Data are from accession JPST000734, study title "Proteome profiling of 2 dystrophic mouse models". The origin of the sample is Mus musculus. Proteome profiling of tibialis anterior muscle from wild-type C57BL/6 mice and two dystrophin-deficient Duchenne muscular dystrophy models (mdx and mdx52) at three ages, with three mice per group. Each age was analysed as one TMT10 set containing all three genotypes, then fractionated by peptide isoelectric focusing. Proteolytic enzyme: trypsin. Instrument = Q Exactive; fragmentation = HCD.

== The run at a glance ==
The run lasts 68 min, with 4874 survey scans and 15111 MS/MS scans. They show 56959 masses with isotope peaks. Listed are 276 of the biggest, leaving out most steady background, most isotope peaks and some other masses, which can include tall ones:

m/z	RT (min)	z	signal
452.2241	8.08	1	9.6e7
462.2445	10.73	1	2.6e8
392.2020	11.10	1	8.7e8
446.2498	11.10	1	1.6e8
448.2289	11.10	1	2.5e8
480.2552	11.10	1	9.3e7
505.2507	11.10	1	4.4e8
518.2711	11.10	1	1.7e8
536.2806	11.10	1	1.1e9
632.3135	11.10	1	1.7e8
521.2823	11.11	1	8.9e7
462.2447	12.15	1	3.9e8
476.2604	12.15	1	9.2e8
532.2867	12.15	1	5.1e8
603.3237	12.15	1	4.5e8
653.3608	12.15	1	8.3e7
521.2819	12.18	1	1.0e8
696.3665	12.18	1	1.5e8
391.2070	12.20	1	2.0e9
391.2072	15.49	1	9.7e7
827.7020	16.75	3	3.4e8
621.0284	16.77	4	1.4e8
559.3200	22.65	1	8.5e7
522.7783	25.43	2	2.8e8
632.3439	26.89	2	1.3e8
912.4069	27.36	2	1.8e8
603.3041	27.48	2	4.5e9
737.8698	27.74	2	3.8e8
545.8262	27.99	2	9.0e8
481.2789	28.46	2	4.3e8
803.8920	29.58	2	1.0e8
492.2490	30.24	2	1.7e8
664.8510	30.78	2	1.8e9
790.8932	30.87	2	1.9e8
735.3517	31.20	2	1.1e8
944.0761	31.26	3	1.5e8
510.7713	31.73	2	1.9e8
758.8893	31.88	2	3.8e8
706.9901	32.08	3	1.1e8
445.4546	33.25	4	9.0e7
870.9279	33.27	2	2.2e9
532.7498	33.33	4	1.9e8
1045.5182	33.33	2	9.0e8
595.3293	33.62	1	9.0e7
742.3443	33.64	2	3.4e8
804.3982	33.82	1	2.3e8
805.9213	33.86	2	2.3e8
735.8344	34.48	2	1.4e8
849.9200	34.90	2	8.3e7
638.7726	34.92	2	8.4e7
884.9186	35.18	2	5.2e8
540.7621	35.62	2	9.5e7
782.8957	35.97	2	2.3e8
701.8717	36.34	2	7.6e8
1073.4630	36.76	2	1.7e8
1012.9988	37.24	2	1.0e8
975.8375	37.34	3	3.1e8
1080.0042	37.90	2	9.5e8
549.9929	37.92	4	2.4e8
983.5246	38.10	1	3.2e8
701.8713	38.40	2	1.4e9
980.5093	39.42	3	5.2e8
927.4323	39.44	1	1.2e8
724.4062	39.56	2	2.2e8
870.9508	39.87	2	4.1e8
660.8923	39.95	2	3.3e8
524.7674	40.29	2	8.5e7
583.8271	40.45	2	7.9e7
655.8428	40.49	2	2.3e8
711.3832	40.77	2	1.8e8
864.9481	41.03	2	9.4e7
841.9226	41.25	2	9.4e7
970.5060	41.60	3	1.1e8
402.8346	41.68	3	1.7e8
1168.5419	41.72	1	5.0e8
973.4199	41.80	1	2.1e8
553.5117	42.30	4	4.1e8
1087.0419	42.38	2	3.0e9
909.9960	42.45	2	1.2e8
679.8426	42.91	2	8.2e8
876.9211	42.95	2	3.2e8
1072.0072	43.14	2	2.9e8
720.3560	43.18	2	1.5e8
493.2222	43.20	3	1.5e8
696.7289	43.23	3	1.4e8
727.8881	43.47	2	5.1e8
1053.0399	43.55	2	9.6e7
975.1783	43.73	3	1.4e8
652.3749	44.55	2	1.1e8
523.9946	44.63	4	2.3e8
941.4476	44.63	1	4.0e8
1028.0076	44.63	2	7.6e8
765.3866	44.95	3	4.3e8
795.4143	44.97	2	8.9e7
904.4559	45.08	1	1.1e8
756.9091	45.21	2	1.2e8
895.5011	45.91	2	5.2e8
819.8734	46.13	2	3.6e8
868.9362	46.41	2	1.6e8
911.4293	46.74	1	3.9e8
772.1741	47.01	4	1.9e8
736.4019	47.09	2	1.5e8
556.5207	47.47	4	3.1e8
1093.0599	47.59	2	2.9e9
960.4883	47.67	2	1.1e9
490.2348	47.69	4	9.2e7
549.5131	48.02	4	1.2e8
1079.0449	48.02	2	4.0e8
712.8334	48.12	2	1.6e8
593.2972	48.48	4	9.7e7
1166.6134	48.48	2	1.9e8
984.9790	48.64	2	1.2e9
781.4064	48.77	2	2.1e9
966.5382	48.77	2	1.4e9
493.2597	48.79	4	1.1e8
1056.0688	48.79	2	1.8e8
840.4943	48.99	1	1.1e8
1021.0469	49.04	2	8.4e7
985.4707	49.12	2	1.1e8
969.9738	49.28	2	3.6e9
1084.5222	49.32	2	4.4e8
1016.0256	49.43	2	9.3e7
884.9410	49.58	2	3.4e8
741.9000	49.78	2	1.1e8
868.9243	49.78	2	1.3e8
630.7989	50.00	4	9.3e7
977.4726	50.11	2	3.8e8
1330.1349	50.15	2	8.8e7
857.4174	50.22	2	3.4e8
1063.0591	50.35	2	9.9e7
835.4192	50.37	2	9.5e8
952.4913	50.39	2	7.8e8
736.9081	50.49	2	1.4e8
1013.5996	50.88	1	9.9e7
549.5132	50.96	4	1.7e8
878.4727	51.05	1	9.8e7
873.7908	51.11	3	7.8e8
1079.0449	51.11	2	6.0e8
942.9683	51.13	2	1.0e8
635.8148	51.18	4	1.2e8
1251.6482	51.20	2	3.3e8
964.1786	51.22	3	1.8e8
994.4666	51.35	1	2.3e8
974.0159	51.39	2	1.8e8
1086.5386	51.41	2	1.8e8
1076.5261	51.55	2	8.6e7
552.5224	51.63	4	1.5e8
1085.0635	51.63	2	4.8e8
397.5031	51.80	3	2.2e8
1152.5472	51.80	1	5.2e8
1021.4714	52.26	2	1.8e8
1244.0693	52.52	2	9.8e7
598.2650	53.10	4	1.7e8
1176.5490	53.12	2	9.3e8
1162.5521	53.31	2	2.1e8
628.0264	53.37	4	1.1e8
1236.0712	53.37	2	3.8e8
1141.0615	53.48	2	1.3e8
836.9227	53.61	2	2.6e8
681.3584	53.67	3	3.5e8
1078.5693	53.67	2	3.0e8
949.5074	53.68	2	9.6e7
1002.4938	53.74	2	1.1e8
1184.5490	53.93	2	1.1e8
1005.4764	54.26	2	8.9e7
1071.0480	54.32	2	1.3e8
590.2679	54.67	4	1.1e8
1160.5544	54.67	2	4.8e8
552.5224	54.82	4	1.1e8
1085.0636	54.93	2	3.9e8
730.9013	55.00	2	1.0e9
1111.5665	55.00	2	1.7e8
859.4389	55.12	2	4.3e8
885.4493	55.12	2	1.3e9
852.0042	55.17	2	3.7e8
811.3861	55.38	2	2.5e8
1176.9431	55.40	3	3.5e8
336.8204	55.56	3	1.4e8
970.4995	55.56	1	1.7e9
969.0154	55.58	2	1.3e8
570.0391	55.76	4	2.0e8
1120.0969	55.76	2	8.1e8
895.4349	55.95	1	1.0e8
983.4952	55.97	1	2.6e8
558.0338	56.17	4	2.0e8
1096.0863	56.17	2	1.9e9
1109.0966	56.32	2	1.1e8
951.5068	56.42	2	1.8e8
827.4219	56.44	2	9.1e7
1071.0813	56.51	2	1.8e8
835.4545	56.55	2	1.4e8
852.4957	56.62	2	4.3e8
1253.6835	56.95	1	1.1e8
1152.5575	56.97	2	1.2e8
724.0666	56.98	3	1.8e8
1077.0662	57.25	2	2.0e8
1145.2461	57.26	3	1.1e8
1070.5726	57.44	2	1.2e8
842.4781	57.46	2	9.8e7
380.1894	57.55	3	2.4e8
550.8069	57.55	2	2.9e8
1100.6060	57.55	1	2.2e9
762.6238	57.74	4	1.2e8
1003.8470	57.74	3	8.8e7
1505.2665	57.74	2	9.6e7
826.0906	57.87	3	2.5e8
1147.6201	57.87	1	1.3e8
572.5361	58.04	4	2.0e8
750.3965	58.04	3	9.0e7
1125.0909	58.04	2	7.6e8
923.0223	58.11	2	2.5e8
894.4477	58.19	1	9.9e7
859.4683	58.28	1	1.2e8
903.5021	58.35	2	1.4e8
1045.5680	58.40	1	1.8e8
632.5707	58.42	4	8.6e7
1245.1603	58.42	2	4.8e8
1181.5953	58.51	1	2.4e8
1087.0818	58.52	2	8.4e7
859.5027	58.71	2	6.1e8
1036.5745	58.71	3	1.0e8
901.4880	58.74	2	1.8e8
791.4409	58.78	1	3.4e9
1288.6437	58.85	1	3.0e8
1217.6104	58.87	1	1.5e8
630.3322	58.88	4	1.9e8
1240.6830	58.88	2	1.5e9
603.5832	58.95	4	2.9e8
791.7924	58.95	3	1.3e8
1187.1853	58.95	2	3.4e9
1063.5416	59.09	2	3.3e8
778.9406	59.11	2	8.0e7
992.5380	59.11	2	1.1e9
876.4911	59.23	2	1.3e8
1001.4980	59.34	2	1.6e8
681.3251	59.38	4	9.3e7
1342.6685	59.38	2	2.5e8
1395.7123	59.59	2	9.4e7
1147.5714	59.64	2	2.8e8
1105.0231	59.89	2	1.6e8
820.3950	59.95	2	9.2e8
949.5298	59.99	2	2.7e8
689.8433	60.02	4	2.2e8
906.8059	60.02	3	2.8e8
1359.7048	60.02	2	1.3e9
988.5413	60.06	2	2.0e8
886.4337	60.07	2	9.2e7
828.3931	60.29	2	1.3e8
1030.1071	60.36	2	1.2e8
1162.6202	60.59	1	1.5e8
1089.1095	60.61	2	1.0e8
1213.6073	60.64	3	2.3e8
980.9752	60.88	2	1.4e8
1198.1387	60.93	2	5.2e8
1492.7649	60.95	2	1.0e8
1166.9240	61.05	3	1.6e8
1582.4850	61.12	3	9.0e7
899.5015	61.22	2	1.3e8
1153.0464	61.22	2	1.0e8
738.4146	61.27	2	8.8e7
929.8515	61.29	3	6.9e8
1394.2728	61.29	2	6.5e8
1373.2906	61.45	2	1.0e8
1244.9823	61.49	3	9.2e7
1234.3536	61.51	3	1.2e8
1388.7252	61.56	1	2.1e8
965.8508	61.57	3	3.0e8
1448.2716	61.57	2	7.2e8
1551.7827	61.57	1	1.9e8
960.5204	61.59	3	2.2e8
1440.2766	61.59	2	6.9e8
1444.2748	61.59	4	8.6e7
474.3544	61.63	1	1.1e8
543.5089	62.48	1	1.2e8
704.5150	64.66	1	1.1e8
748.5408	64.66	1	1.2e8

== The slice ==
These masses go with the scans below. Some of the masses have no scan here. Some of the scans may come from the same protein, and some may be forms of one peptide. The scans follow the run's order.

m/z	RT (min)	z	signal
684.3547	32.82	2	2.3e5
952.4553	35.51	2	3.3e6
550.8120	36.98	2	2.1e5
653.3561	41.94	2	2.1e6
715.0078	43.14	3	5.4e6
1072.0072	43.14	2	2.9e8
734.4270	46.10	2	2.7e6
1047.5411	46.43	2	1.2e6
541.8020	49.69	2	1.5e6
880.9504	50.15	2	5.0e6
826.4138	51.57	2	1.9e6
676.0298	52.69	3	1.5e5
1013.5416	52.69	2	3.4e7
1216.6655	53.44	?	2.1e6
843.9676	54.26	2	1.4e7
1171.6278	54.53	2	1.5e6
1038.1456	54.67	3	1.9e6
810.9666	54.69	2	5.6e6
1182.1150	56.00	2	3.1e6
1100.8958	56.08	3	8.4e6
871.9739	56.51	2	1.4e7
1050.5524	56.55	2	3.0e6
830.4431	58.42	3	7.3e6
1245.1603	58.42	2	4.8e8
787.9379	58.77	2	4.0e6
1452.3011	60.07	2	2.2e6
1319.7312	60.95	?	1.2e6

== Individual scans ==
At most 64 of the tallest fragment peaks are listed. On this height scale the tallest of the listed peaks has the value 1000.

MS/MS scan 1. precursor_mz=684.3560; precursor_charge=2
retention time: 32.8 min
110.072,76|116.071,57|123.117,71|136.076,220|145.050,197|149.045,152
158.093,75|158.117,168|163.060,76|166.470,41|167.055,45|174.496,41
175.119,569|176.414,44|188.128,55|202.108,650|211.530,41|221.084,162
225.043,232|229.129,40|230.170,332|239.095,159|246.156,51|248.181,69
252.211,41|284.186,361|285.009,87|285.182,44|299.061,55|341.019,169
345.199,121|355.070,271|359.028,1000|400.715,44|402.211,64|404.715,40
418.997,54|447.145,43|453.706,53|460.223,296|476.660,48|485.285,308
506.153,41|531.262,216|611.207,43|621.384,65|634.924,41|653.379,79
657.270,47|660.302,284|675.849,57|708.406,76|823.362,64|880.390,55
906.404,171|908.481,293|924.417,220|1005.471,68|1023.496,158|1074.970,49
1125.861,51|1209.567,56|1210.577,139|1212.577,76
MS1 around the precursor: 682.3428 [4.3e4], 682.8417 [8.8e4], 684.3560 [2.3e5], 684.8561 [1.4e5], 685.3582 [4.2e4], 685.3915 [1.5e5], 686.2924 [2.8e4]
Interpretation: [+229.1629]-DDAEYTVVAR 99%
Annotated peaks: 136.076 (imm Y), 158.093 (y1-NH3), 175.119 (y1), 229.129 (y2-NH3), 230.170 (intact tag), 246.156 (y2), 345.199 (b1), 460.223 (b2), 531.262 (b3), 660.302 (b4), 675.849 (parent-NH3++), 708.406 (y6), 823.362 (b5), 906.404 (b6-H2O), 908.481 (y8), 924.417 (b6), 1005.471 (b7-H2O), 1023.496 (b7)

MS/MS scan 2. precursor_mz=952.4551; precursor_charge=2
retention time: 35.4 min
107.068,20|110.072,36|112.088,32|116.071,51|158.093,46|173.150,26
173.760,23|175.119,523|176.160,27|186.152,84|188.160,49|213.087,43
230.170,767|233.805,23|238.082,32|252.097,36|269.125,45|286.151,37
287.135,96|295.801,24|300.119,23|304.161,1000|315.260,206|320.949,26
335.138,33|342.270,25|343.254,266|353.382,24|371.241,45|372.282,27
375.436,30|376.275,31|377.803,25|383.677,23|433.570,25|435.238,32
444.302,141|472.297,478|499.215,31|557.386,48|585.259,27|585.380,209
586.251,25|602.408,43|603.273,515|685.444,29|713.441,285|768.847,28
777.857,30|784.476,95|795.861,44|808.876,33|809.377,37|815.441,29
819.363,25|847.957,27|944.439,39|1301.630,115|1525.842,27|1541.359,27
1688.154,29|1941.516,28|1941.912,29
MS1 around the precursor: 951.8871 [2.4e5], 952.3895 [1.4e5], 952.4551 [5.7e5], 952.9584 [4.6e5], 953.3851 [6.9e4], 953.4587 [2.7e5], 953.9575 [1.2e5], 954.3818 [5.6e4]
Interpretation: [+229.1629]-IELQAC[+57.0215]NQDSPDER 99%
Annotated peaks: 112.088 (imm R-NH3), 158.093 (y1-NH3), 175.119 (y1), 213.087 (PD internal), 230.170 (intact tag), 286.151 (y2-H2O), 287.135 (y2-NH3), 300.119 (DSP internal), 304.161 (y2), 315.260 (a1), 343.254 (b1), 444.302 (a2), 472.297 (b2), 499.215 (y4-NH3), 557.386 (a3), 585.259 (y5-H2O), 585.380 (b3), 586.251 (y5-NH3), 603.273 (y5), 685.444 (a4), 713.441 (b4), 784.476 (b5), 1301.630 (b9)

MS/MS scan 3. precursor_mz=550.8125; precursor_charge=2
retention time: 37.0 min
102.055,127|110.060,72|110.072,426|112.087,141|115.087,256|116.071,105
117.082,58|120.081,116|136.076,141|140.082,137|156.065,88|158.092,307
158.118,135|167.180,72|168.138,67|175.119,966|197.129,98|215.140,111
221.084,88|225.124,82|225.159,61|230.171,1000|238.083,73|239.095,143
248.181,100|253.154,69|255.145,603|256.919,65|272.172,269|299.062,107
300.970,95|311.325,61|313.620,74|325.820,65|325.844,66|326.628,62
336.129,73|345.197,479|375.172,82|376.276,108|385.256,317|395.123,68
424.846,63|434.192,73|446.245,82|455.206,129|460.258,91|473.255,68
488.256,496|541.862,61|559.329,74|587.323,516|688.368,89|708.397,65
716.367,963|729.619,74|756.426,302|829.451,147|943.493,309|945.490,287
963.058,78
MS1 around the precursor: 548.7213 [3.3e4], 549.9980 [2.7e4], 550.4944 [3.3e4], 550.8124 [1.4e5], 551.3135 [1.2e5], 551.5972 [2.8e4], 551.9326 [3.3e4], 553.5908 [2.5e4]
Interpretation: [+229.1629]-DE[+14.0157]VELPR 90%
Annotated peaks: 102.055 (imm E), 112.087 (imm R-NH3), 158.092 (y1-NH3), 175.119 (y1), 230.171 (intact tag), 255.145 (y2-NH3), 272.172 (y2), 345.197 (b1), 385.256 (y3), 460.258 (a2), 488.256 (b2), 559.329 (a3), 587.323 (b3), 688.368 (a4), 716.367 (b4), 756.426 (y6), 829.451 (b5)

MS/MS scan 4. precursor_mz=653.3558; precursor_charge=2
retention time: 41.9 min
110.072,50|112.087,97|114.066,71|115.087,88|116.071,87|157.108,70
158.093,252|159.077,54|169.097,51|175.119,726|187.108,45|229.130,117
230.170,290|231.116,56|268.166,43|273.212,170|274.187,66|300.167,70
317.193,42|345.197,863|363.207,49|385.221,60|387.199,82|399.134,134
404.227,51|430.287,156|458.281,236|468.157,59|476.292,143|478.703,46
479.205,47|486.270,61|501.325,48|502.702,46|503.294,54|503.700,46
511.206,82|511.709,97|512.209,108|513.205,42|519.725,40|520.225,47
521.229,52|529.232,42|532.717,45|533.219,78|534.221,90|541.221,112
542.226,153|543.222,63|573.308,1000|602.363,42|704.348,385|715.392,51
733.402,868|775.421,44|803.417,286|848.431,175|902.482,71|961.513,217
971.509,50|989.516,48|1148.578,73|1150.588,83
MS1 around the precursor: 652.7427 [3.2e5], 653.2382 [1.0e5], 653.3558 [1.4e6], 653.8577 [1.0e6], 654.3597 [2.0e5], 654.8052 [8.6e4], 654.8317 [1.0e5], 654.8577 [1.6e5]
Interpretation: [+229.1629]-DLN[+0.9840]MVVSAAR 99%
Annotated peaks: 112.087 (imm R-NH3), 157.108 (y1-H2O), 158.093 (y1-NH3), 159.077 (SA internal), 169.097 (VS-H2O internal), 175.119 (y1), 187.108 (VS internal), 229.130 (y2-NH3), 230.170 (intact tag), 231.116 (MV internal), 300.167 (y3-NH3), 317.193 (y3), 345.197 (b1), 387.199 (y4-NH3), 404.227 (y4), 430.287 (a2), 458.281 (b2), 486.270 (y5-NH3), 503.294 (y5), 573.308 (b3), 602.363 (y6), 704.348 (b4), 715.392 (y7-H2O), 733.402 (y7), 775.421 (a5), 803.417 (b5), 848.431 (y8), 902.482 (b6), 961.513 (y9), 971.509 (b7-H2O), 989.516 (b7)

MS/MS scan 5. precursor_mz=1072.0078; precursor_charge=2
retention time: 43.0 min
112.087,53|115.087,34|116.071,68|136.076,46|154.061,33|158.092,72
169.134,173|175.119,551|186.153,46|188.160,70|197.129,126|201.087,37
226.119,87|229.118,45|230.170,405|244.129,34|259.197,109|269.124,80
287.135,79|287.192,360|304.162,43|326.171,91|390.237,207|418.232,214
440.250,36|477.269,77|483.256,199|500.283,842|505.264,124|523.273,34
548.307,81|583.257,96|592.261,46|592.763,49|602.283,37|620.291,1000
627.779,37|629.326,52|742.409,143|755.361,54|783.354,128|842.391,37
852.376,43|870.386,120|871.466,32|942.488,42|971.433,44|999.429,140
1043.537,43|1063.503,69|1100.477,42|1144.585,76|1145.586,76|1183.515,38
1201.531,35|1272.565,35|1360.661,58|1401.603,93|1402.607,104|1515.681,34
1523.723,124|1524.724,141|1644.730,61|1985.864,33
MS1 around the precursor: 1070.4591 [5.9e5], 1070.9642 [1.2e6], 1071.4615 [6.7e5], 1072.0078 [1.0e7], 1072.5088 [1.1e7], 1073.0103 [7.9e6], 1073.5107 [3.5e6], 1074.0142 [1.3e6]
Interpretation: [+229.1629]-GMSDYSETTAEIEPVER 99%
Annotated peaks: 112.087 (imm R-NH3), 136.076 (imm Y), 158.092 (y1-NH3), 169.134 (PV-CO internal), 175.119 (y1), 197.129 (PV internal), 201.087 (AE internal), 229.118 (VE internal), 230.170 (intact tag), 259.197 (a1), 287.135 (y2-NH3), 287.192 (b1), 304.162 (y2), 326.171 (EPV internal), 390.237 (a2), 418.232 (b2), 477.269 (a3), 483.256 (y4-NH3), 500.283 (y4), 505.264 (b3), 602.283 (b4-H2O), 620.291 (b4), 629.326 (y5), 742.409 (y6), 755.361 (a5), 783.354 (b5), 842.391 (a6), 852.376 (b6-H2O), 870.386 (b6), 942.488 (y8), 971.433 (a7), 999.429 (b7), 1043.537 (y9), 1063.503 (parent-NH3++), 1100.477 (b8), 1144.585 (y10), 1145.586 (y10 13C), 1183.515 (b9-H2O), 1201.531 (b9), 1272.565 (b10), 1360.661 (y12), 1401.603 (b11), 1402.607 (b11 13C), 1523.723 (y13), 1524.724 (y13 13C)

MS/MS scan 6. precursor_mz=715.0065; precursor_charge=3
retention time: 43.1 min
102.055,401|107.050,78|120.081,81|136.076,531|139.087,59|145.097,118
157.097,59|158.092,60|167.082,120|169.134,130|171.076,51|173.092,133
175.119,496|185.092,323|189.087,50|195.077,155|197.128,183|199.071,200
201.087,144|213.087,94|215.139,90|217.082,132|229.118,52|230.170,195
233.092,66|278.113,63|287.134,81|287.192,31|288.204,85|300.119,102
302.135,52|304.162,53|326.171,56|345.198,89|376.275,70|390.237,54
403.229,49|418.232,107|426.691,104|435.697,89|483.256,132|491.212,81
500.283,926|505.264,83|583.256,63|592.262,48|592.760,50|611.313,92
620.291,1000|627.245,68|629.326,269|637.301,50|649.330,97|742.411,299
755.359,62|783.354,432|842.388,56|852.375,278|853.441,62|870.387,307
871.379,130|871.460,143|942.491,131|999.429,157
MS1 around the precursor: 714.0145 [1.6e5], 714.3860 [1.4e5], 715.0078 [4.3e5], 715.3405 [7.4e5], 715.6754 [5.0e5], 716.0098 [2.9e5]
Same neutral mass as scan 5, in a different charge state and at about the same time. Shared peaks include scan 5's b6, b7, y1, y2, y4, y5, y6 and y8.
Interpretation: [+229.1629]-GMSDYSETTAEIEPVER 99%
Annotated peaks: 102.055 (imm E), 136.076 (imm Y), 145.097 (TA-CO internal), 158.092 (y1-NH3), 169.134 (PV-CO internal), 173.092 (TA internal), 175.119 (y1), 189.087 (SE-CO internal), 197.128 (PV internal), 199.071 (SE-H2O internal), 201.087 (AE internal), 217.082 (SE internal), 229.118 (VE internal), 230.170 (intact tag), 287.134 (y2-NH3), 287.192 (b1), 302.135 (TAE internal), 304.162 (y2), 326.171 (EPV internal), 390.237 (a2), 403.229 (y3), 418.232 (b2), 483.256 (y4-NH3), 500.283 (y4), 505.264 (b3), 611.313 (y5-H2O), 620.291 (b4), 629.326 (y5), 742.411 (y6), 755.359 (a5), 783.354 (b5), 842.388 (a6), 852.375 (b6-H2O), 853.441 (y7-H2O), 870.387 (b6), 871.460 (y7), 942.491 (y8), 999.429 (b7)

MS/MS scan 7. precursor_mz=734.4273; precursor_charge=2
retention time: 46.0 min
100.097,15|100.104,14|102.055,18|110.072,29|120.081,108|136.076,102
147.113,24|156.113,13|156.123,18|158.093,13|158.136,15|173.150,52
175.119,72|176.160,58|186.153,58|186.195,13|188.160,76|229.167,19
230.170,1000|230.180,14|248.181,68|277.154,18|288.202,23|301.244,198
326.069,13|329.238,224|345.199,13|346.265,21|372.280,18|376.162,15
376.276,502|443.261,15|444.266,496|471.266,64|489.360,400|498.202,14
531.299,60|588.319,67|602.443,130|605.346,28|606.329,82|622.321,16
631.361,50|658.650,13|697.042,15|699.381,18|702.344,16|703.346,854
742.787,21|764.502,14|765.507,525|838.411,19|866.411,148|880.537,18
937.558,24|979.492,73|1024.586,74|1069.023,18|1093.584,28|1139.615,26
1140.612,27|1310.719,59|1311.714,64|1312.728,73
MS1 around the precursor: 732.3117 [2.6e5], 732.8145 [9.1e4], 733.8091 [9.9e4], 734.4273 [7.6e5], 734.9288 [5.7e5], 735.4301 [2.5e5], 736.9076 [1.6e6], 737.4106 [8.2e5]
Interpretation: [+229.1629]-VDSGN[+0.9840]YILK[+229.1629] 99%
Annotated peaks: 136.076 (imm Y), 230.170 (intact tag), 277.154 (YI internal), 301.244 (a1), 329.238 (b1), 376.276 (y1), 444.266 (b2), 489.360 (y2), 531.299 (b3), 588.319 (b4), 602.443 (y3), 703.346 (b5), 765.507 (y4), 838.411 (a6), 866.411 (b6), 880.537 (y5), 937.558 (y6), 979.492 (b7), 1024.586 (y7), 1139.615 (y8), 1140.612 (y8 13C)

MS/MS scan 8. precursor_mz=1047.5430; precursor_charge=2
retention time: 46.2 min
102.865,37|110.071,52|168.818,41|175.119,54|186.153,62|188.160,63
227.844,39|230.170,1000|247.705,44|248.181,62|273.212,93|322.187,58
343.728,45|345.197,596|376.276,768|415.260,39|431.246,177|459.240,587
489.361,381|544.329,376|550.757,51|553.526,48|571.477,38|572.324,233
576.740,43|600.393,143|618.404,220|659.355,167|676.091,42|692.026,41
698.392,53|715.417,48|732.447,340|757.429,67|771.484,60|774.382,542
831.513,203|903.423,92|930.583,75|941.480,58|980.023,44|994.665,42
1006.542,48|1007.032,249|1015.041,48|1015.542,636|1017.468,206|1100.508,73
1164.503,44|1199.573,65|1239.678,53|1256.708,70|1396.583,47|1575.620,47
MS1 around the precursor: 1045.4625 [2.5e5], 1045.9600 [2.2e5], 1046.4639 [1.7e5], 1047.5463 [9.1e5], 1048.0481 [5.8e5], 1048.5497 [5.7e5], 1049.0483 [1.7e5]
Interpretation: [+229.1629]-DNISDENM[+15.9949]VVNELK[+229.1629] 99%
Annotated peaks: 230.170 (intact tag), 345.197 (b1), 376.276 (y1), 431.246 (a2), 459.240 (b2), 489.361 (y2), 544.329 (a3), 572.324 (b3), 600.393 (y3-H2O), 618.404 (y3), 659.355 (b4), 715.417 (y4-NH3), 732.447 (y4), 774.382 (b5), 831.513 (y5), 903.423 (b6), 930.583 (y6), 1015.542 (parent-CH4SO++), 1017.468 (b7), 1100.508 (b8-CH4SO), 1164.503 (b8), 1199.573 (b9-CH4SO), 1256.708 (y9-CH4SO)

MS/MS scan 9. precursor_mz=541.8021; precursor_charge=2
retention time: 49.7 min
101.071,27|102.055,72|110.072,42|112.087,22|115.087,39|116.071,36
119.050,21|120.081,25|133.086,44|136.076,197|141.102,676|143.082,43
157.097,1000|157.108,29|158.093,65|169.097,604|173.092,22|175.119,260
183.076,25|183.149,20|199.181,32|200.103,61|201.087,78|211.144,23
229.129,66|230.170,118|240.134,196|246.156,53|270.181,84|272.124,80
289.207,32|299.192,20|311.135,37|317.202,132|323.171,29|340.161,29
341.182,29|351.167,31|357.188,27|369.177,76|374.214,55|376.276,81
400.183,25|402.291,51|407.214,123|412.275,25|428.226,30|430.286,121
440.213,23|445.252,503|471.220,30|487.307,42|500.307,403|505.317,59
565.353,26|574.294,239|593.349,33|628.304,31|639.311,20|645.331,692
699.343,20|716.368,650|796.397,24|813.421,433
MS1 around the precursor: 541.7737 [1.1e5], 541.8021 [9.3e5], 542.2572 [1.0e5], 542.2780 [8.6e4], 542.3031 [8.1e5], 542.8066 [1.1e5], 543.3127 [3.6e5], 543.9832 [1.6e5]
Interpretation: no confident match

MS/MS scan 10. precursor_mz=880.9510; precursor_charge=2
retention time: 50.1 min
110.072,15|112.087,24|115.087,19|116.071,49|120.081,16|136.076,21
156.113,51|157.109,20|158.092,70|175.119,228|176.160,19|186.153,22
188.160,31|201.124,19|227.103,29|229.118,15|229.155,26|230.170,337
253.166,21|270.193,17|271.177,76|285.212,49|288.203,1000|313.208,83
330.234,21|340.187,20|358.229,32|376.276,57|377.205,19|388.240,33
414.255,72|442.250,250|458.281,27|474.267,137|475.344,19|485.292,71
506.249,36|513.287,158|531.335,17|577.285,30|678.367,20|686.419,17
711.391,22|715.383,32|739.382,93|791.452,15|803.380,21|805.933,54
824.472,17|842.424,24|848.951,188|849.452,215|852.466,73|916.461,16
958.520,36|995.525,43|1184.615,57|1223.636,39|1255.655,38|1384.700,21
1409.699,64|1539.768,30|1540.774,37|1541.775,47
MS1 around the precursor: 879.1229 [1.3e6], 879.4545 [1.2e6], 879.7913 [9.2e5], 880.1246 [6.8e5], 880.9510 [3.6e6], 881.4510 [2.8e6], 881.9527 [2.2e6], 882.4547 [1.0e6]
Interpretation: [+229.1629]-M[+15.9949]EAPEIE[+14.0157]LDADLR 70% / [+229.1629]-M[+15.9949]EAPEIELD[+14.0157]ADLR 15%
The fragments leave the site open.
Annotated peaks (best match): 112.087 (imm R-NH3), 157.109 (y1-H2O), 158.092 (y1-NH3), 175.119 (y1), 230.170 (intact tag), 270.193 (y2-H2O), 271.177 (y2-NH3), 288.203 (y2), 340.187 (PEI internal), 377.205 (b1), 442.250 (b2-CH4SO), 474.267 (y4), 506.249 (b2), 513.287 (b3-CH4SO), 577.285 (b3), 739.382 (b5-CH4SO), 803.380 (b5), 848.951 (parent-CH4SO++), 849.452 (parent-CH4SO++ 13C), 852.466 (b6-CH4SO), 916.461 (b6), 958.520 (y8), 995.525 (b7-CH4SO), 1184.615 (y10), 1223.636 (b9-CH4SO), 1255.655 (y11), 1384.700 (y12), 1409.699 (b11-CH4SO)

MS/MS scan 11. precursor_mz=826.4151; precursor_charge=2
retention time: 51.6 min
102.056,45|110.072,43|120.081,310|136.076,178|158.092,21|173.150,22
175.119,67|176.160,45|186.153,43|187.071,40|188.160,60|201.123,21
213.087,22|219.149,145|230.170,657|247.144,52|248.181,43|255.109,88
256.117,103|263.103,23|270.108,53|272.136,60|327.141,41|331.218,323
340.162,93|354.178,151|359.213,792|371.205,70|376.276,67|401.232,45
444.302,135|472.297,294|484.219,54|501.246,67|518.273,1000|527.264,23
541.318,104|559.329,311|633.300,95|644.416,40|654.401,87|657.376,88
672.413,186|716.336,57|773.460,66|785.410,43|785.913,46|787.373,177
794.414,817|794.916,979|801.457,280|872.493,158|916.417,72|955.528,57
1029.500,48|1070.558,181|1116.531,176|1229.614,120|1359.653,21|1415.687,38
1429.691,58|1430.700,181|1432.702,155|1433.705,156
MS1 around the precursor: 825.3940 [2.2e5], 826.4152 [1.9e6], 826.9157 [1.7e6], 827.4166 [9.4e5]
Interpretation: [+229.1629]-EISLEAM[+15.9949]DFVD[-18.0106]R 90%
Annotated peaks: 102.056 (imm E), 120.081 (imm F), 158.092 (y1-NH3), 175.119 (y1), 201.123 (IS internal), 219.149 (FV-CO internal), 230.170 (intact tag), 247.144 (FV internal), 255.109 (y2-NH3), 263.103 (DF internal), 272.136 (y2), 331.218 (a1), 354.178 (y3-NH3), 359.213 (b1), 371.205 (y3), 444.302 (a2), 472.297 (b2), 501.246 (y4-NH3), 518.273 (y4), 541.318 (b3-H2O), 559.329 (b3), 633.300 (y5), 644.416 (a4), 654.401 (b4-H2O), 672.413 (b4), 716.336 (y6-CH4SO), 773.460 (a5), 787.373 (y7-CH4SO), 794.414 (parent-CH4SO++), 794.916 (parent-CH4SO++ 13C), 801.457 (b5), 872.493 (b6), 916.417 (y8-CH4SO), 955.528 (b7-CH4SO), 1029.500 (y9-CH4SO), 1070.558 (b8-CH4SO), 1116.531 (y10-CH4SO), 1229.614 (y11-CH4SO)

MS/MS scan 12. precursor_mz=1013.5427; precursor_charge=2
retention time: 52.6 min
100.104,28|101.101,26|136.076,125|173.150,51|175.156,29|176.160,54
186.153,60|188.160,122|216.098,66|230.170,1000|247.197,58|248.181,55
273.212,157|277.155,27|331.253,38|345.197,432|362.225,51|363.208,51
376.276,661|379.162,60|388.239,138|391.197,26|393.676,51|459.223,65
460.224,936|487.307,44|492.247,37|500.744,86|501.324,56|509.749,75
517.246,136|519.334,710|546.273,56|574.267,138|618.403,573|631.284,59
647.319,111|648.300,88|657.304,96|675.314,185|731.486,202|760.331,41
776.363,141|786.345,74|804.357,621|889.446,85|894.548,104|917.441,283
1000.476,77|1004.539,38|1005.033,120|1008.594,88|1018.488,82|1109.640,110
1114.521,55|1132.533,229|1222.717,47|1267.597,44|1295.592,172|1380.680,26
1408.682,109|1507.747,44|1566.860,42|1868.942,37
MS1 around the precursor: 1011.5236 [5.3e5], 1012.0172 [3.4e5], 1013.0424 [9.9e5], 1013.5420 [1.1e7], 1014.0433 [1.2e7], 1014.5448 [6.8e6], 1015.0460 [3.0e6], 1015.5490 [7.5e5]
Interpretation: [+229.1629]-DDGGTEITNYIVE[+14.0157]K[+229.1629] 90%
Annotated peaks: 136.076 (imm Y), 216.098 (TN internal), 230.170 (intact tag), 277.155 (YI internal), 345.197 (b1), 376.276 (y1), 379.162 (TNY internal), 391.197 (NYI internal), 460.224 (b2), 492.247 (ITNY internal), 501.324 (y2-H2O), 517.246 (b3), 519.334 (y2), 546.273 (a4), 574.267 (b4), 618.403 (y3), 647.319 (a5), 657.304 (b5-H2O), 675.314 (b5), 731.486 (y4), 776.363 (a6), 786.345 (b6-H2O), 804.357 (b6), 889.446 (a7), 894.548 (y5), 917.441 (b7), 1000.476 (b8-H2O), 1004.539 (parent-H2O++), 1005.033 (parent-NH3++), 1008.594 (y6), 1018.488 (b8), 1109.640 (y7), 1114.521 (b9-H2O), 1132.533 (b9), 1222.717 (y8), 1267.597 (a10), 1295.592 (b10), 1380.680 (a11), 1408.682 (b11), 1507.747 (b12), 1566.860 (y12)

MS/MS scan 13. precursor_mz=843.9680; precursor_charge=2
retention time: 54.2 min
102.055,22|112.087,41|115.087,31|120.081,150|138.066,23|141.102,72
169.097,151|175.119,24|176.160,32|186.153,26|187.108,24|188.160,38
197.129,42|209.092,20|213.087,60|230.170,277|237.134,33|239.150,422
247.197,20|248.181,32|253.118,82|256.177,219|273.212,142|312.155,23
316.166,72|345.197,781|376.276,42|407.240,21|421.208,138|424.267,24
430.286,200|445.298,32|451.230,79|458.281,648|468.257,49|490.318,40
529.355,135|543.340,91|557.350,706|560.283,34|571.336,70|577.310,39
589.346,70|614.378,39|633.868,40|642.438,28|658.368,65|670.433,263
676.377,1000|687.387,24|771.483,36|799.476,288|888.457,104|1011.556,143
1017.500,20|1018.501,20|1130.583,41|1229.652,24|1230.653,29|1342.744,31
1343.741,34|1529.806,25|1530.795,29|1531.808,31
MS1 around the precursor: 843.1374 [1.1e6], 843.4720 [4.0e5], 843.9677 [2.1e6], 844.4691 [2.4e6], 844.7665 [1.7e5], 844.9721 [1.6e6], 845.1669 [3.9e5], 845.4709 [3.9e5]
Interpretation: [+229.1629]-DLVIEPDVRPAFS 99%
Annotated peaks: 102.055 (imm E), 112.087 (imm R-NH3), 120.081 (imm F), 141.102 (PA-CO internal), 169.097 (PA internal), 213.087 (PD internal), 230.170 (intact tag), 253.118 (y2), 256.177 (VR internal), 312.155 (PDV internal), 316.166 (PAF internal), 345.197 (b1), 421.208 (y4), 424.267 (VRPA internal), 430.286 (a2), 458.281 (b2), 468.257 (PDVR internal), 529.355 (a3), 557.350 (b3), 560.283 (y5-NH3), 577.310 (y5), 633.868 (b9++), 642.438 (a4), 658.368 (y6-H2O), 670.433 (b4), 676.377 (y6), 771.483 (a5), 799.476 (b5), 888.457 (y8), 1011.556 (b7), 1017.500 (y9), 1018.501 (y9 13C), 1130.583 (y10), 1229.652 (y11), 1230.653 (y11 13C), 1342.744 (y12), 1343.741 (y12 13C)

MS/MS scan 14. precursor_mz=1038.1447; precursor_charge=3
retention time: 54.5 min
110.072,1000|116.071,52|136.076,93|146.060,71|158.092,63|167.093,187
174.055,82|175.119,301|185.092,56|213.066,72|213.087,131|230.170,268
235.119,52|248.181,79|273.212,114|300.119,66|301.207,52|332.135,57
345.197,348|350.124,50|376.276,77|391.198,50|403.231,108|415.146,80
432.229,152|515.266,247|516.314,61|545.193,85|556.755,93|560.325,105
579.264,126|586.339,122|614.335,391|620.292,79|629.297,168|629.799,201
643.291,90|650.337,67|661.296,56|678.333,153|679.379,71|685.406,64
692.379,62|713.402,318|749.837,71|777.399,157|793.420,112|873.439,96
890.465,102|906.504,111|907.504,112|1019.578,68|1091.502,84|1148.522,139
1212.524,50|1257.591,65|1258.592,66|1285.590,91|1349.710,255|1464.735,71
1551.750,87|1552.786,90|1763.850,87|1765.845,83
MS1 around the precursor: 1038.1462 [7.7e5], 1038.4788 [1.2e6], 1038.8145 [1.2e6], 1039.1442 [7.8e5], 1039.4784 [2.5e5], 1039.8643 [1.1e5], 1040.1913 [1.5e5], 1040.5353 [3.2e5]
Interpretation: [+229.1629]-DSM[+15.9949]VVC[+57.0215]W[+31.9898]GHPDSDGGSEIINYIVER 90%
Annotated peaks: 110.072 (imm H), 136.076 (imm Y), 158.092 (y1-NH3), 175.119 (y1), 185.092 (PD-CO internal), 213.087 (PD internal), 230.170 (intact tag), 235.119 (HP internal), 300.119 (PDS internal), 345.197 (b1), 391.198 (INY internal), 403.231 (y3), 415.146 (PDSD internal), 432.229 (b2), 515.266 (b3-CH4SO), 516.314 (y4), 579.264 (b3), 614.335 (b4-CH4SO), 650.337 (a4), 678.333 (b4), 679.379 (y5), 713.402 (b5-CH4SO), 777.399 (b5), 793.420 (y6), 873.439 (b6-CH4SO), 906.504 (y7), 907.504 (y7 13C), 1091.502 (b7-CH4SO), 1148.522 (b8-CH4SO), 1212.524 (b8), 1285.590 (b9-CH4SO), 1349.710 (y12), 1464.735 (y13), 1763.850 (y16)

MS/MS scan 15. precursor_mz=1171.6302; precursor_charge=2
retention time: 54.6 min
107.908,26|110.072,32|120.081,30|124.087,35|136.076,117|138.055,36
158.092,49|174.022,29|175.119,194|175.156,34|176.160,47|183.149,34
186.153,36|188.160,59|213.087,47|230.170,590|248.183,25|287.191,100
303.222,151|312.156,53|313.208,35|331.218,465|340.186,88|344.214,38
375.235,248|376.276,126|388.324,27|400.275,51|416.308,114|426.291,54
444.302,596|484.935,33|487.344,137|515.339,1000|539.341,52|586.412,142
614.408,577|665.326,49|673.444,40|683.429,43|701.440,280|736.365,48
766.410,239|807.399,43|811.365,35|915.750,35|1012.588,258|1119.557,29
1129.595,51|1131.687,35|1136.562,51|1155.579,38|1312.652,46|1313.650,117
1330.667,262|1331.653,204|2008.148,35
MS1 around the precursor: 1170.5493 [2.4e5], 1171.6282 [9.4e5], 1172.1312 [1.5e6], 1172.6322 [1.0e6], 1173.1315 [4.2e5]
Interpretation: [+229.1629]-TLAVSPVDPPGTPDYIDVTR 99%
Annotated peaks: 136.076 (imm Y), 158.092 (y1-NH3), 175.119 (y1), 213.087 (DP internal), 230.170 (intact tag), 303.222 (a1), 312.156 (PVD internal), 331.218 (b1), 375.235 (y3), 416.308 (a2), 426.291 (b2-H2O), 444.302 (b2), 487.344 (a3), 515.339 (b3), 586.412 (a4), 614.408 (b4), 673.444 (a5), 683.429 (b5-H2O), 701.440 (b5), 766.410 (y6), 1012.588 (b8), 1136.562 (y10), 1312.652 (y12-H2O), 1313.650 (y12-NH3), 1330.667 (y12)

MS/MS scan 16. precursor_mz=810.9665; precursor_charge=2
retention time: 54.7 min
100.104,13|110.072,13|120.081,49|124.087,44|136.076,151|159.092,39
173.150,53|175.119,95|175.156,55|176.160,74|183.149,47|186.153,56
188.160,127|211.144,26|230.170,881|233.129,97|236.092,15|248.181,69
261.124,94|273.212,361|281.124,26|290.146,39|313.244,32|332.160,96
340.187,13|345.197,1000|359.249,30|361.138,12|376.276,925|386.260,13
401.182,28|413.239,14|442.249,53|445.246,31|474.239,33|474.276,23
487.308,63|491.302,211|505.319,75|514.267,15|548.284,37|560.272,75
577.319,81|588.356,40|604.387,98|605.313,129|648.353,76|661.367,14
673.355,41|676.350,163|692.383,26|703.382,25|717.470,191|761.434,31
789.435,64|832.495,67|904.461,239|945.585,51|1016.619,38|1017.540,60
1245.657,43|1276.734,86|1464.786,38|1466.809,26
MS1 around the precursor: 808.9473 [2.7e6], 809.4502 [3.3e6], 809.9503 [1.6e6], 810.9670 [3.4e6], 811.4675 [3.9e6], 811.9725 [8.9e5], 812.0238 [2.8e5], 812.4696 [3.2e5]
Interpretation: [+229.1629]-DPYALDLIDK[+229.1629] 99%
Annotated peaks: 136.076 (imm Y), 230.170 (intact tag), 233.129 (PY-CO internal), 261.124 (PY internal), 332.160 (PYA internal), 345.197 (b1), 359.249 (y1-NH3), 376.276 (y1), 413.239 (ALDL internal), 442.249 (b2), 445.246 (PYAL internal), 474.276 (y2-NH3), 491.302 (y2), 560.272 (PYALD internal), 577.319 (a3), 604.387 (y3), 605.313 (b3), 648.353 (a4), 673.355 (PYALDL internal), 676.350 (b4), 717.470 (y4), 761.434 (a5), 789.435 (b5), 832.495 (y5), 904.461 (b6), 945.585 (y6), 1016.619 (y7), 1017.540 (b7), 1245.657 (b9), 1276.734 (y9)

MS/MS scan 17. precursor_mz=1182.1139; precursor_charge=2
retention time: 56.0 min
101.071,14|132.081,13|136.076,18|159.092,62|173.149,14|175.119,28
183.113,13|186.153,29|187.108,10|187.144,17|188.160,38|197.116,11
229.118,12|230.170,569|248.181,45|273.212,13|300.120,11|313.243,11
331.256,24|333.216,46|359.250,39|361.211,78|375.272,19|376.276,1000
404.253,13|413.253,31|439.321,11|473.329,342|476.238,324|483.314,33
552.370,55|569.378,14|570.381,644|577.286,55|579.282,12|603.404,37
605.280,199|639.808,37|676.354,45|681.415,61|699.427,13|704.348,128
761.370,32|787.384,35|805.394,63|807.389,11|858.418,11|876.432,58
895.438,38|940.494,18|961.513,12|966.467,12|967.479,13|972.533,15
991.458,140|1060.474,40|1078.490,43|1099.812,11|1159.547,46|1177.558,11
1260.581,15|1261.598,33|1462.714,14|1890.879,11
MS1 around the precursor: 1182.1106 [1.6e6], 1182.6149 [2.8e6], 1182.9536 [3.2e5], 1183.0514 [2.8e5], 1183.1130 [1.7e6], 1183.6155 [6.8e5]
Interpretation: [+229.1629]-MDEVTADSVTLSWEPPK[+229.1629] 99%
Annotated peaks: 159.092 (imm W), 187.108 (SV internal), 229.118 (EV internal), 230.170 (intact tag), 333.216 (a1), 359.250 (y1-NH3), 361.211 (b1), 376.276 (y1), 473.329 (y2), 476.238 (b2), 552.370 (y3-H2O), 570.381 (y3), 577.286 (a3), 605.280 (b3), 676.354 (a4), 681.415 (y4-H2O), 699.427 (y4), 704.348 (b4), 787.384 (b5-H2O), 805.394 (b5), 858.418 (b6-H2O), 876.432 (b6), 972.533 (y6), 991.458 (b7), 1060.474 (b8-H2O), 1078.490 (b8), 1159.547 (b9-H2O), 1177.558 (b9)

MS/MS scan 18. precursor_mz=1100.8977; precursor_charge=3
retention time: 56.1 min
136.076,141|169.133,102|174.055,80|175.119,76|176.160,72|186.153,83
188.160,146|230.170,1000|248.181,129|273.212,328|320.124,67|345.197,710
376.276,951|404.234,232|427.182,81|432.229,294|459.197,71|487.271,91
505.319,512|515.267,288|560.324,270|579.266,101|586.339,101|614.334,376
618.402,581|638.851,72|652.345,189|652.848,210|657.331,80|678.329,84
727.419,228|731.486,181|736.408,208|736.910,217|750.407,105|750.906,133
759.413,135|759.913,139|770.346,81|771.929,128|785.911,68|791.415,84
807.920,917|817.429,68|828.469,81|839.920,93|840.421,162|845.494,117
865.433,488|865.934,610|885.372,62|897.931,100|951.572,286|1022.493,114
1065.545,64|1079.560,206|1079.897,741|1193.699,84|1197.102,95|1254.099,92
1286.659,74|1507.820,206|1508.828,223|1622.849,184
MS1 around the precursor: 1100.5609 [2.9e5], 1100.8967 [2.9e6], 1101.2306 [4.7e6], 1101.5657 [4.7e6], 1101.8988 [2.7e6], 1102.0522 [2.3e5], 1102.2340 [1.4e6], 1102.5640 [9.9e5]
Interpretation: [+229.1629]-DSM[+15.9949]VLTW[+31.9898]TRPVDDGGAEIEGYILEK[+229.1629] 80%
Annotated peaks: 136.076 (imm Y), 230.170 (intact tag), 345.197 (b1), 376.276 (y1), 404.234 (a2), 427.182 (PVDD internal), 432.229 (b2), 505.319 (y2), 515.267 (b3-CH4SO), 579.266 (b3), 614.334 (b4-CH4SO), 618.402 (y3), 678.329 (b4), 727.419 (b5-CH4SO), 731.486 (y4), 791.415 (b5), 828.469 (b6-CH4SO), 839.920 (b12++), 840.421 (b12++ 13C), 951.572 (y6), 1079.560 (parent-CH4SO+++), 1079.897 (parent-CH4SO+++ 13C), 1193.699 (y8), 1507.820 (y12), 1508.828 (y12 13C), 1622.849 (y13)

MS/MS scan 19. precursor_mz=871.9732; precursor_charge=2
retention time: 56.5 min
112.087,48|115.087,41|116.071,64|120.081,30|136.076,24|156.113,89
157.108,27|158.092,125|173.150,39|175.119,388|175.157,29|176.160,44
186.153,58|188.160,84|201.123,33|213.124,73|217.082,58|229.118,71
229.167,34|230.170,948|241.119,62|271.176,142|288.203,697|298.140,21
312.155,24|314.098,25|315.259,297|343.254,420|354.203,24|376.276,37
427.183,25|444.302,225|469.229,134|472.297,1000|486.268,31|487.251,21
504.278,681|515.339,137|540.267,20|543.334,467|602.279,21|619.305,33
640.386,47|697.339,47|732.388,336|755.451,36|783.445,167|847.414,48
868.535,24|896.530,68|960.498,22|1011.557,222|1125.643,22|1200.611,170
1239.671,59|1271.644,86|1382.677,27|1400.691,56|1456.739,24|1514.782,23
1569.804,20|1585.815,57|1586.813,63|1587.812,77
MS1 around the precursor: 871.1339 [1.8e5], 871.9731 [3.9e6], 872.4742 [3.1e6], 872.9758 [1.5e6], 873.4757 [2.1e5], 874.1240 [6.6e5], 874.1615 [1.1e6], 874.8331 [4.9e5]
Interpretation: [+229.1629]-LEAPE[+14.0157]LDLDSELR 90%
Annotated peaks: 112.087 (imm R-NH3), 157.108 (y1-H2O), 158.092 (y1-NH3), 175.119 (y1), 201.123 (LD-CO internal), 213.124 (PE[+14.0157]-CO internal), 217.082 (SE internal), 229.118 (LD internal), 230.170 (intact tag), 241.119 (PE[+14.0157] internal), 271.176 (y2-NH3), 288.203 (y2), 298.140 (EAP internal), 312.155 (APE[+14.0157] internal), 315.259 (a1), 343.254 (b1), 354.203 (PE[+14.0157]L internal), 444.302 (a2), 469.229 (PE[+14.0157]LD internal), 472.297 (b2), 486.268 (y4-H2O), 487.251 (y4-NH3), 504.278 (y4), 515.339 (a3), 543.334 (b3), 602.279 (y5-NH3), 619.305 (y5), 640.386 (b4), 697.339 (PE[+14.0157]LDLD internal), 732.388 (y6), 755.451 (a5), 783.445 (b5), 847.414 (y7), 868.535 (a6), 896.530 (b6), 960.498 (y8), 1011.557 (b7), 1200.611 (y10), 1239.671 (b9), 1271.644 (y11), 1382.677 (y12-H2O), 1400.691 (y12)

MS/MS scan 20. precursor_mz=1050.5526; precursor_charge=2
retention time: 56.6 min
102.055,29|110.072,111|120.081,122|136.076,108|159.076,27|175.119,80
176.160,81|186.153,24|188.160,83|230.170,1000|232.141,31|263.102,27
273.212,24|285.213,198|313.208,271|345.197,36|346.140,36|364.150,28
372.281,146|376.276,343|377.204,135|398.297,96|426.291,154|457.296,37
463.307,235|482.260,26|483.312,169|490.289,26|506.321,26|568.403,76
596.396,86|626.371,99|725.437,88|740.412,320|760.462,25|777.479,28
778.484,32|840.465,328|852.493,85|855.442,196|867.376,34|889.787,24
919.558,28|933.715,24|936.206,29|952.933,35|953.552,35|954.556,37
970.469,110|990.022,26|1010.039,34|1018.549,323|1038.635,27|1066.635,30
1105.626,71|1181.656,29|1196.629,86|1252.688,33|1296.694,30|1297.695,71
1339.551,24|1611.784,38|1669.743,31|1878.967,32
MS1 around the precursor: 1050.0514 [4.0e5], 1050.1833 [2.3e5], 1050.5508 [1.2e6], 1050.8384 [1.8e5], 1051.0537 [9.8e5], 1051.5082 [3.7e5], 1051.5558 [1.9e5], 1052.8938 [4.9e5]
Interpretation: [+229.1629]-M[+15.9949]IGLEDLIDDNYSK[+229.1629] 99%
Annotated peaks: 102.055 (imm E), 136.076 (imm Y), 230.170 (intact tag), 376.276 (y1), 377.204 (b1), 426.291 (b2-CH4SO), 463.307 (y2), 483.312 (b3-CH4SO), 490.289 (b2), 596.396 (b4-CH4SO), 626.371 (y3), 725.437 (b5-CH4SO), 740.412 (y4), 840.465 (b6-CH4SO), 855.442 (y5), 953.552 (b7-CH4SO), 954.556 (b7-CH4SO 13C), 970.469 (y6), 1018.549 (parent-CH4SO++), 1066.635 (b8-CH4SO), 1181.656 (b9-CH4SO), 1196.629 (y8), 1296.694 (b10-CH4SO)

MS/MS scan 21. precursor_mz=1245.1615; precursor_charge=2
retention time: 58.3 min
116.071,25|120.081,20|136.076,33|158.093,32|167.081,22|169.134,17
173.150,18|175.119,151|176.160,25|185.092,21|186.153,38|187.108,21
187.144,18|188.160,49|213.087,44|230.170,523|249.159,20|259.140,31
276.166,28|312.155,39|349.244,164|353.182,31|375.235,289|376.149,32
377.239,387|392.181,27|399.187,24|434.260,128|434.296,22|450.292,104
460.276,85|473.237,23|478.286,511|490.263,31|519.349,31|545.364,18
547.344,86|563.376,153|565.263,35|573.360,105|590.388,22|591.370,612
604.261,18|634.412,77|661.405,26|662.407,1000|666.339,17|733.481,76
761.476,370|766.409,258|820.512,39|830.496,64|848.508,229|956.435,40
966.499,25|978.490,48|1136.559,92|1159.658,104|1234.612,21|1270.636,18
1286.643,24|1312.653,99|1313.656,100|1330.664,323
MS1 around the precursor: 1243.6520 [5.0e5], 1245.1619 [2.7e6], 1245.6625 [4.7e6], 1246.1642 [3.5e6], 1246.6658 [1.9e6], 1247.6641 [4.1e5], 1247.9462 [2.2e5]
Relative to scan 15, the neutral mass is about 147.06 Da heavier. The peaks in common include scan 15's y1, y3, y6, y10 and y12. Shifted by that mass: that scan's b1 to 478.286 (b2 here), b2 to 591.370 (b3 here), b3 to 662.407 (b4 here), b4 to 761.476 (b5 here), b5 to 848.508 (b6 here).
Interpretation: [+229.1629]-FTLAVSPVDPPGTPDYIDVTR 99%
Annotated peaks: 120.081 (imm F), 136.076 (imm Y), 158.093 (y1-NH3), 167.081 (SP-H2O internal), 175.119 (y1), 185.092 (SP internal), 187.108 (VS internal), 213.087 (DP internal), 230.170 (intact tag), 259.140 (y2-NH3), 276.166 (y2), 312.155 (PVD internal), 349.244 (a1), 353.182 (PPGT internal), 375.235 (y3), 376.149 (PDY internal), 377.239 (b1), 392.181 (DYI internal), 399.187 (SPVD internal), 450.292 (a2), 460.276 (b2-H2O), 473.237 (y4-NH3), 478.286 (b2), 490.263 (y4), 563.376 (a3), 565.263 (PPGTPD internal), 573.360 (b3-H2O), 591.370 (b3), 604.261 (PDYID internal), 634.412 (a4), 662.407 (b4), 733.481 (a5), 761.476 (b5), 766.409 (y6), 820.512 (a6), 830.496 (b6-H2O), 848.508 (b6), 978.490 (y8), 1136.559 (y10), 1159.658 (b9), 1312.653 (y12-H2O), 1313.656 (y12-H2O 13C), 1330.664 (y12)

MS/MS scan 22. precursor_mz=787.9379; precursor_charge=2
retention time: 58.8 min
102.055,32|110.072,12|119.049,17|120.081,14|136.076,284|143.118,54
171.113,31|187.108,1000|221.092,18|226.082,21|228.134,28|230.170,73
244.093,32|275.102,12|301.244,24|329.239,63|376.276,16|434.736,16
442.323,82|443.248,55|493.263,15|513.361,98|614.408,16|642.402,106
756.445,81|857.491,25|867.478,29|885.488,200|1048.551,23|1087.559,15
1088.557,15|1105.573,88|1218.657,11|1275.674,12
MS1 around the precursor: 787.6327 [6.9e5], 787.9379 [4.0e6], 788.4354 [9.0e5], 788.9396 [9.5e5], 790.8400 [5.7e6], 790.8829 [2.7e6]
Interpretation: [+229.1629]-VLAENEYGIGLPA 99%
Annotated peaks: 102.055 (imm E), 136.076 (imm Y), 143.118 (GI-CO internal), 171.113 (GI internal), 187.108 (y2), 221.092 (YG internal), 226.082 (EN-H2O internal), 228.134 (GIG internal), 230.170 (intact tag), 244.093 (EN internal), 301.244 (a1), 329.239 (b1), 442.323 (b2), 513.361 (b3), 614.408 (a4), 642.402 (b4), 756.445 (b5), 857.491 (a6), 867.478 (b6-H2O), 885.488 (b6), 1048.551 (b7), 1087.559 (b8-H2O), 1088.557 (b8-H2O 13C), 1105.573 (b8), 1218.657 (b9), 1275.674 (b10)

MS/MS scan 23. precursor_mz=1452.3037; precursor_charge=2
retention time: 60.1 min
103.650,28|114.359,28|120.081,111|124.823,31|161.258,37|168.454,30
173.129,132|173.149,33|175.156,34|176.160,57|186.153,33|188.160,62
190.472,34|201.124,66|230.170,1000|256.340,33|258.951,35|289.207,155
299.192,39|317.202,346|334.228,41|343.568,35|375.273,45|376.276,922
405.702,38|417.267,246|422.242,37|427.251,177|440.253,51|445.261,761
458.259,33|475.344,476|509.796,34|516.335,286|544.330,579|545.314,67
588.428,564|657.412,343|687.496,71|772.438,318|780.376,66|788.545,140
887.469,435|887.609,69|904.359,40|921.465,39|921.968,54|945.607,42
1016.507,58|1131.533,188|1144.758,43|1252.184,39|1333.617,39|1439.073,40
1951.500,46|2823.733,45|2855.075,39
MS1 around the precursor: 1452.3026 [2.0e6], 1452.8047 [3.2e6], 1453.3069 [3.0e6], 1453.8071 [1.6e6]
Interpretation: [+229.1629]-SQVLDDEDSNNITVGSLVTVLVK[+229.1629] 99%
Annotated peaks: 173.129 (TV-CO internal), 201.124 (TV internal), 230.170 (intact tag), 289.207 (a1), 317.202 (b1), 376.276 (y1), 417.267 (a2), 427.251 (b2-H2O), 445.261 (b2), 475.344 (y2), 516.335 (a3), 544.330 (b3), 588.428 (y3), 657.412 (b4), 687.496 (y4), 772.438 (b5), 788.545 (y5), 887.469 (b6), 887.609 (y6), 1016.507 (b7), 1131.533 (b8), 1144.758 (y9)

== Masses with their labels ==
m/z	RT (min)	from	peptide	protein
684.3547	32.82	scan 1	[+229.1629]-DDAEYTVVAR	Ttn
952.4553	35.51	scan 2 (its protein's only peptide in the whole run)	[+229.1629]-IELQAC[+57.0215]NQDSPDER	Insr (rests on one peptide)
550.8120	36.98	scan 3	[+229.1629]-DE[+14.0157]VELPR	Ttn
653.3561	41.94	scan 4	[+229.1629]-DLN[+0.9840]MVVSAAR	Ttn
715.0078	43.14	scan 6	[+229.1629]-GMSDYSETTAEIEPVER	Ttn
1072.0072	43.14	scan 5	[+229.1629]-GMSDYSETTAEIEPVER	Ttn
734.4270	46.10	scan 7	[+229.1629]-VDSGN[+0.9840]YILK[+229.1629]	Ttn
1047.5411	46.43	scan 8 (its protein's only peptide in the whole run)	[+229.1629]-DNISDENM[+15.9949]VVNELK[+229.1629]	Acss1 (rests on one peptide)
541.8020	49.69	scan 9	no label	-
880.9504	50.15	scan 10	[+229.1629]-M[+15.9949]EAPEIE[+14.0157]LDADLR (site uncertain)	Ttn
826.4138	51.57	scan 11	[+229.1629]-EISLEAM[+15.9949]DFVD[-18.0106]R	Ttn
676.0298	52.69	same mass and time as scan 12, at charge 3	[+229.1629]-DDGGTEITNYIVE[+14.0157]K[+229.1629]	Ttn
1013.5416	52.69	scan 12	[+229.1629]-DDGGTEITNYIVE[+14.0157]K[+229.1629]	Ttn
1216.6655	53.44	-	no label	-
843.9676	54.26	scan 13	[+229.1629]-DLVIEPDVRPAFS	Ttn
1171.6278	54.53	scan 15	[+229.1629]-TLAVSPVDPPGTPDYIDVTR	Ttn
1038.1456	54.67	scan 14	[+229.1629]-DSM[+15.9949]VVC[+57.0215]W[+31.9898]GHPDSDGGSEIINYIVER	Ttn
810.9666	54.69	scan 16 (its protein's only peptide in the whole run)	[+229.1629]-DPYALDLIDK[+229.1629]	Cdk9 (rests on one peptide)
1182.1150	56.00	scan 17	[+229.1629]-MDEVTADSVTLSWEPPK[+229.1629]	Ttn
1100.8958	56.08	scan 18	[+229.1629]-DSM[+15.9949]VLTW[+31.9898]TRPVDDGGAEIEGYILEK[+229.1629] (uncertain)	Ttn, if the peptide is right
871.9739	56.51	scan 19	[+229.1629]-LEAPE[+14.0157]LDLDSELR	Ttn
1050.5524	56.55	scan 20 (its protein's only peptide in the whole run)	[+229.1629]-M[+15.9949]IGLEDLIDDNYSK[+229.1629]	Fggy (rests on one peptide)
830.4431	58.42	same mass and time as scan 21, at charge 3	[+229.1629]-FTLAVSPVDPPGTPDYIDVTR	Ttn
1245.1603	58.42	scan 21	[+229.1629]-FTLAVSPVDPPGTPDYIDVTR	Ttn
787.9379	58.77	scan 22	[+229.1629]-VLAENEYGIGLPA	Ttn
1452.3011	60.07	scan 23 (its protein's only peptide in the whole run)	[+229.1629]-SQVLDDEDSNNITVGSLVTVLVK[+229.1629]	Sec63 (rests on one peptide)
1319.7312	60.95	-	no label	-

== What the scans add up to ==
- Scans 1, 3, 4, 5, 6, 7, 10, 11, 12, 13, 14, 15, 17, 19, 21 and 22: 15 peptides of Titin (Ttn, A2ASS6). These scans cover residues 23458-23482, 23814-23826, 24039-24055, 24398-24406, 25014-25026, 25407-25413, 25808-25820, 26891-26903, 29637-29657, 30556-30569, 31213-31229, 33262-33273, 33322-33331 and 33547-33556 of its 35213 residues. Scan 18 may belong here too.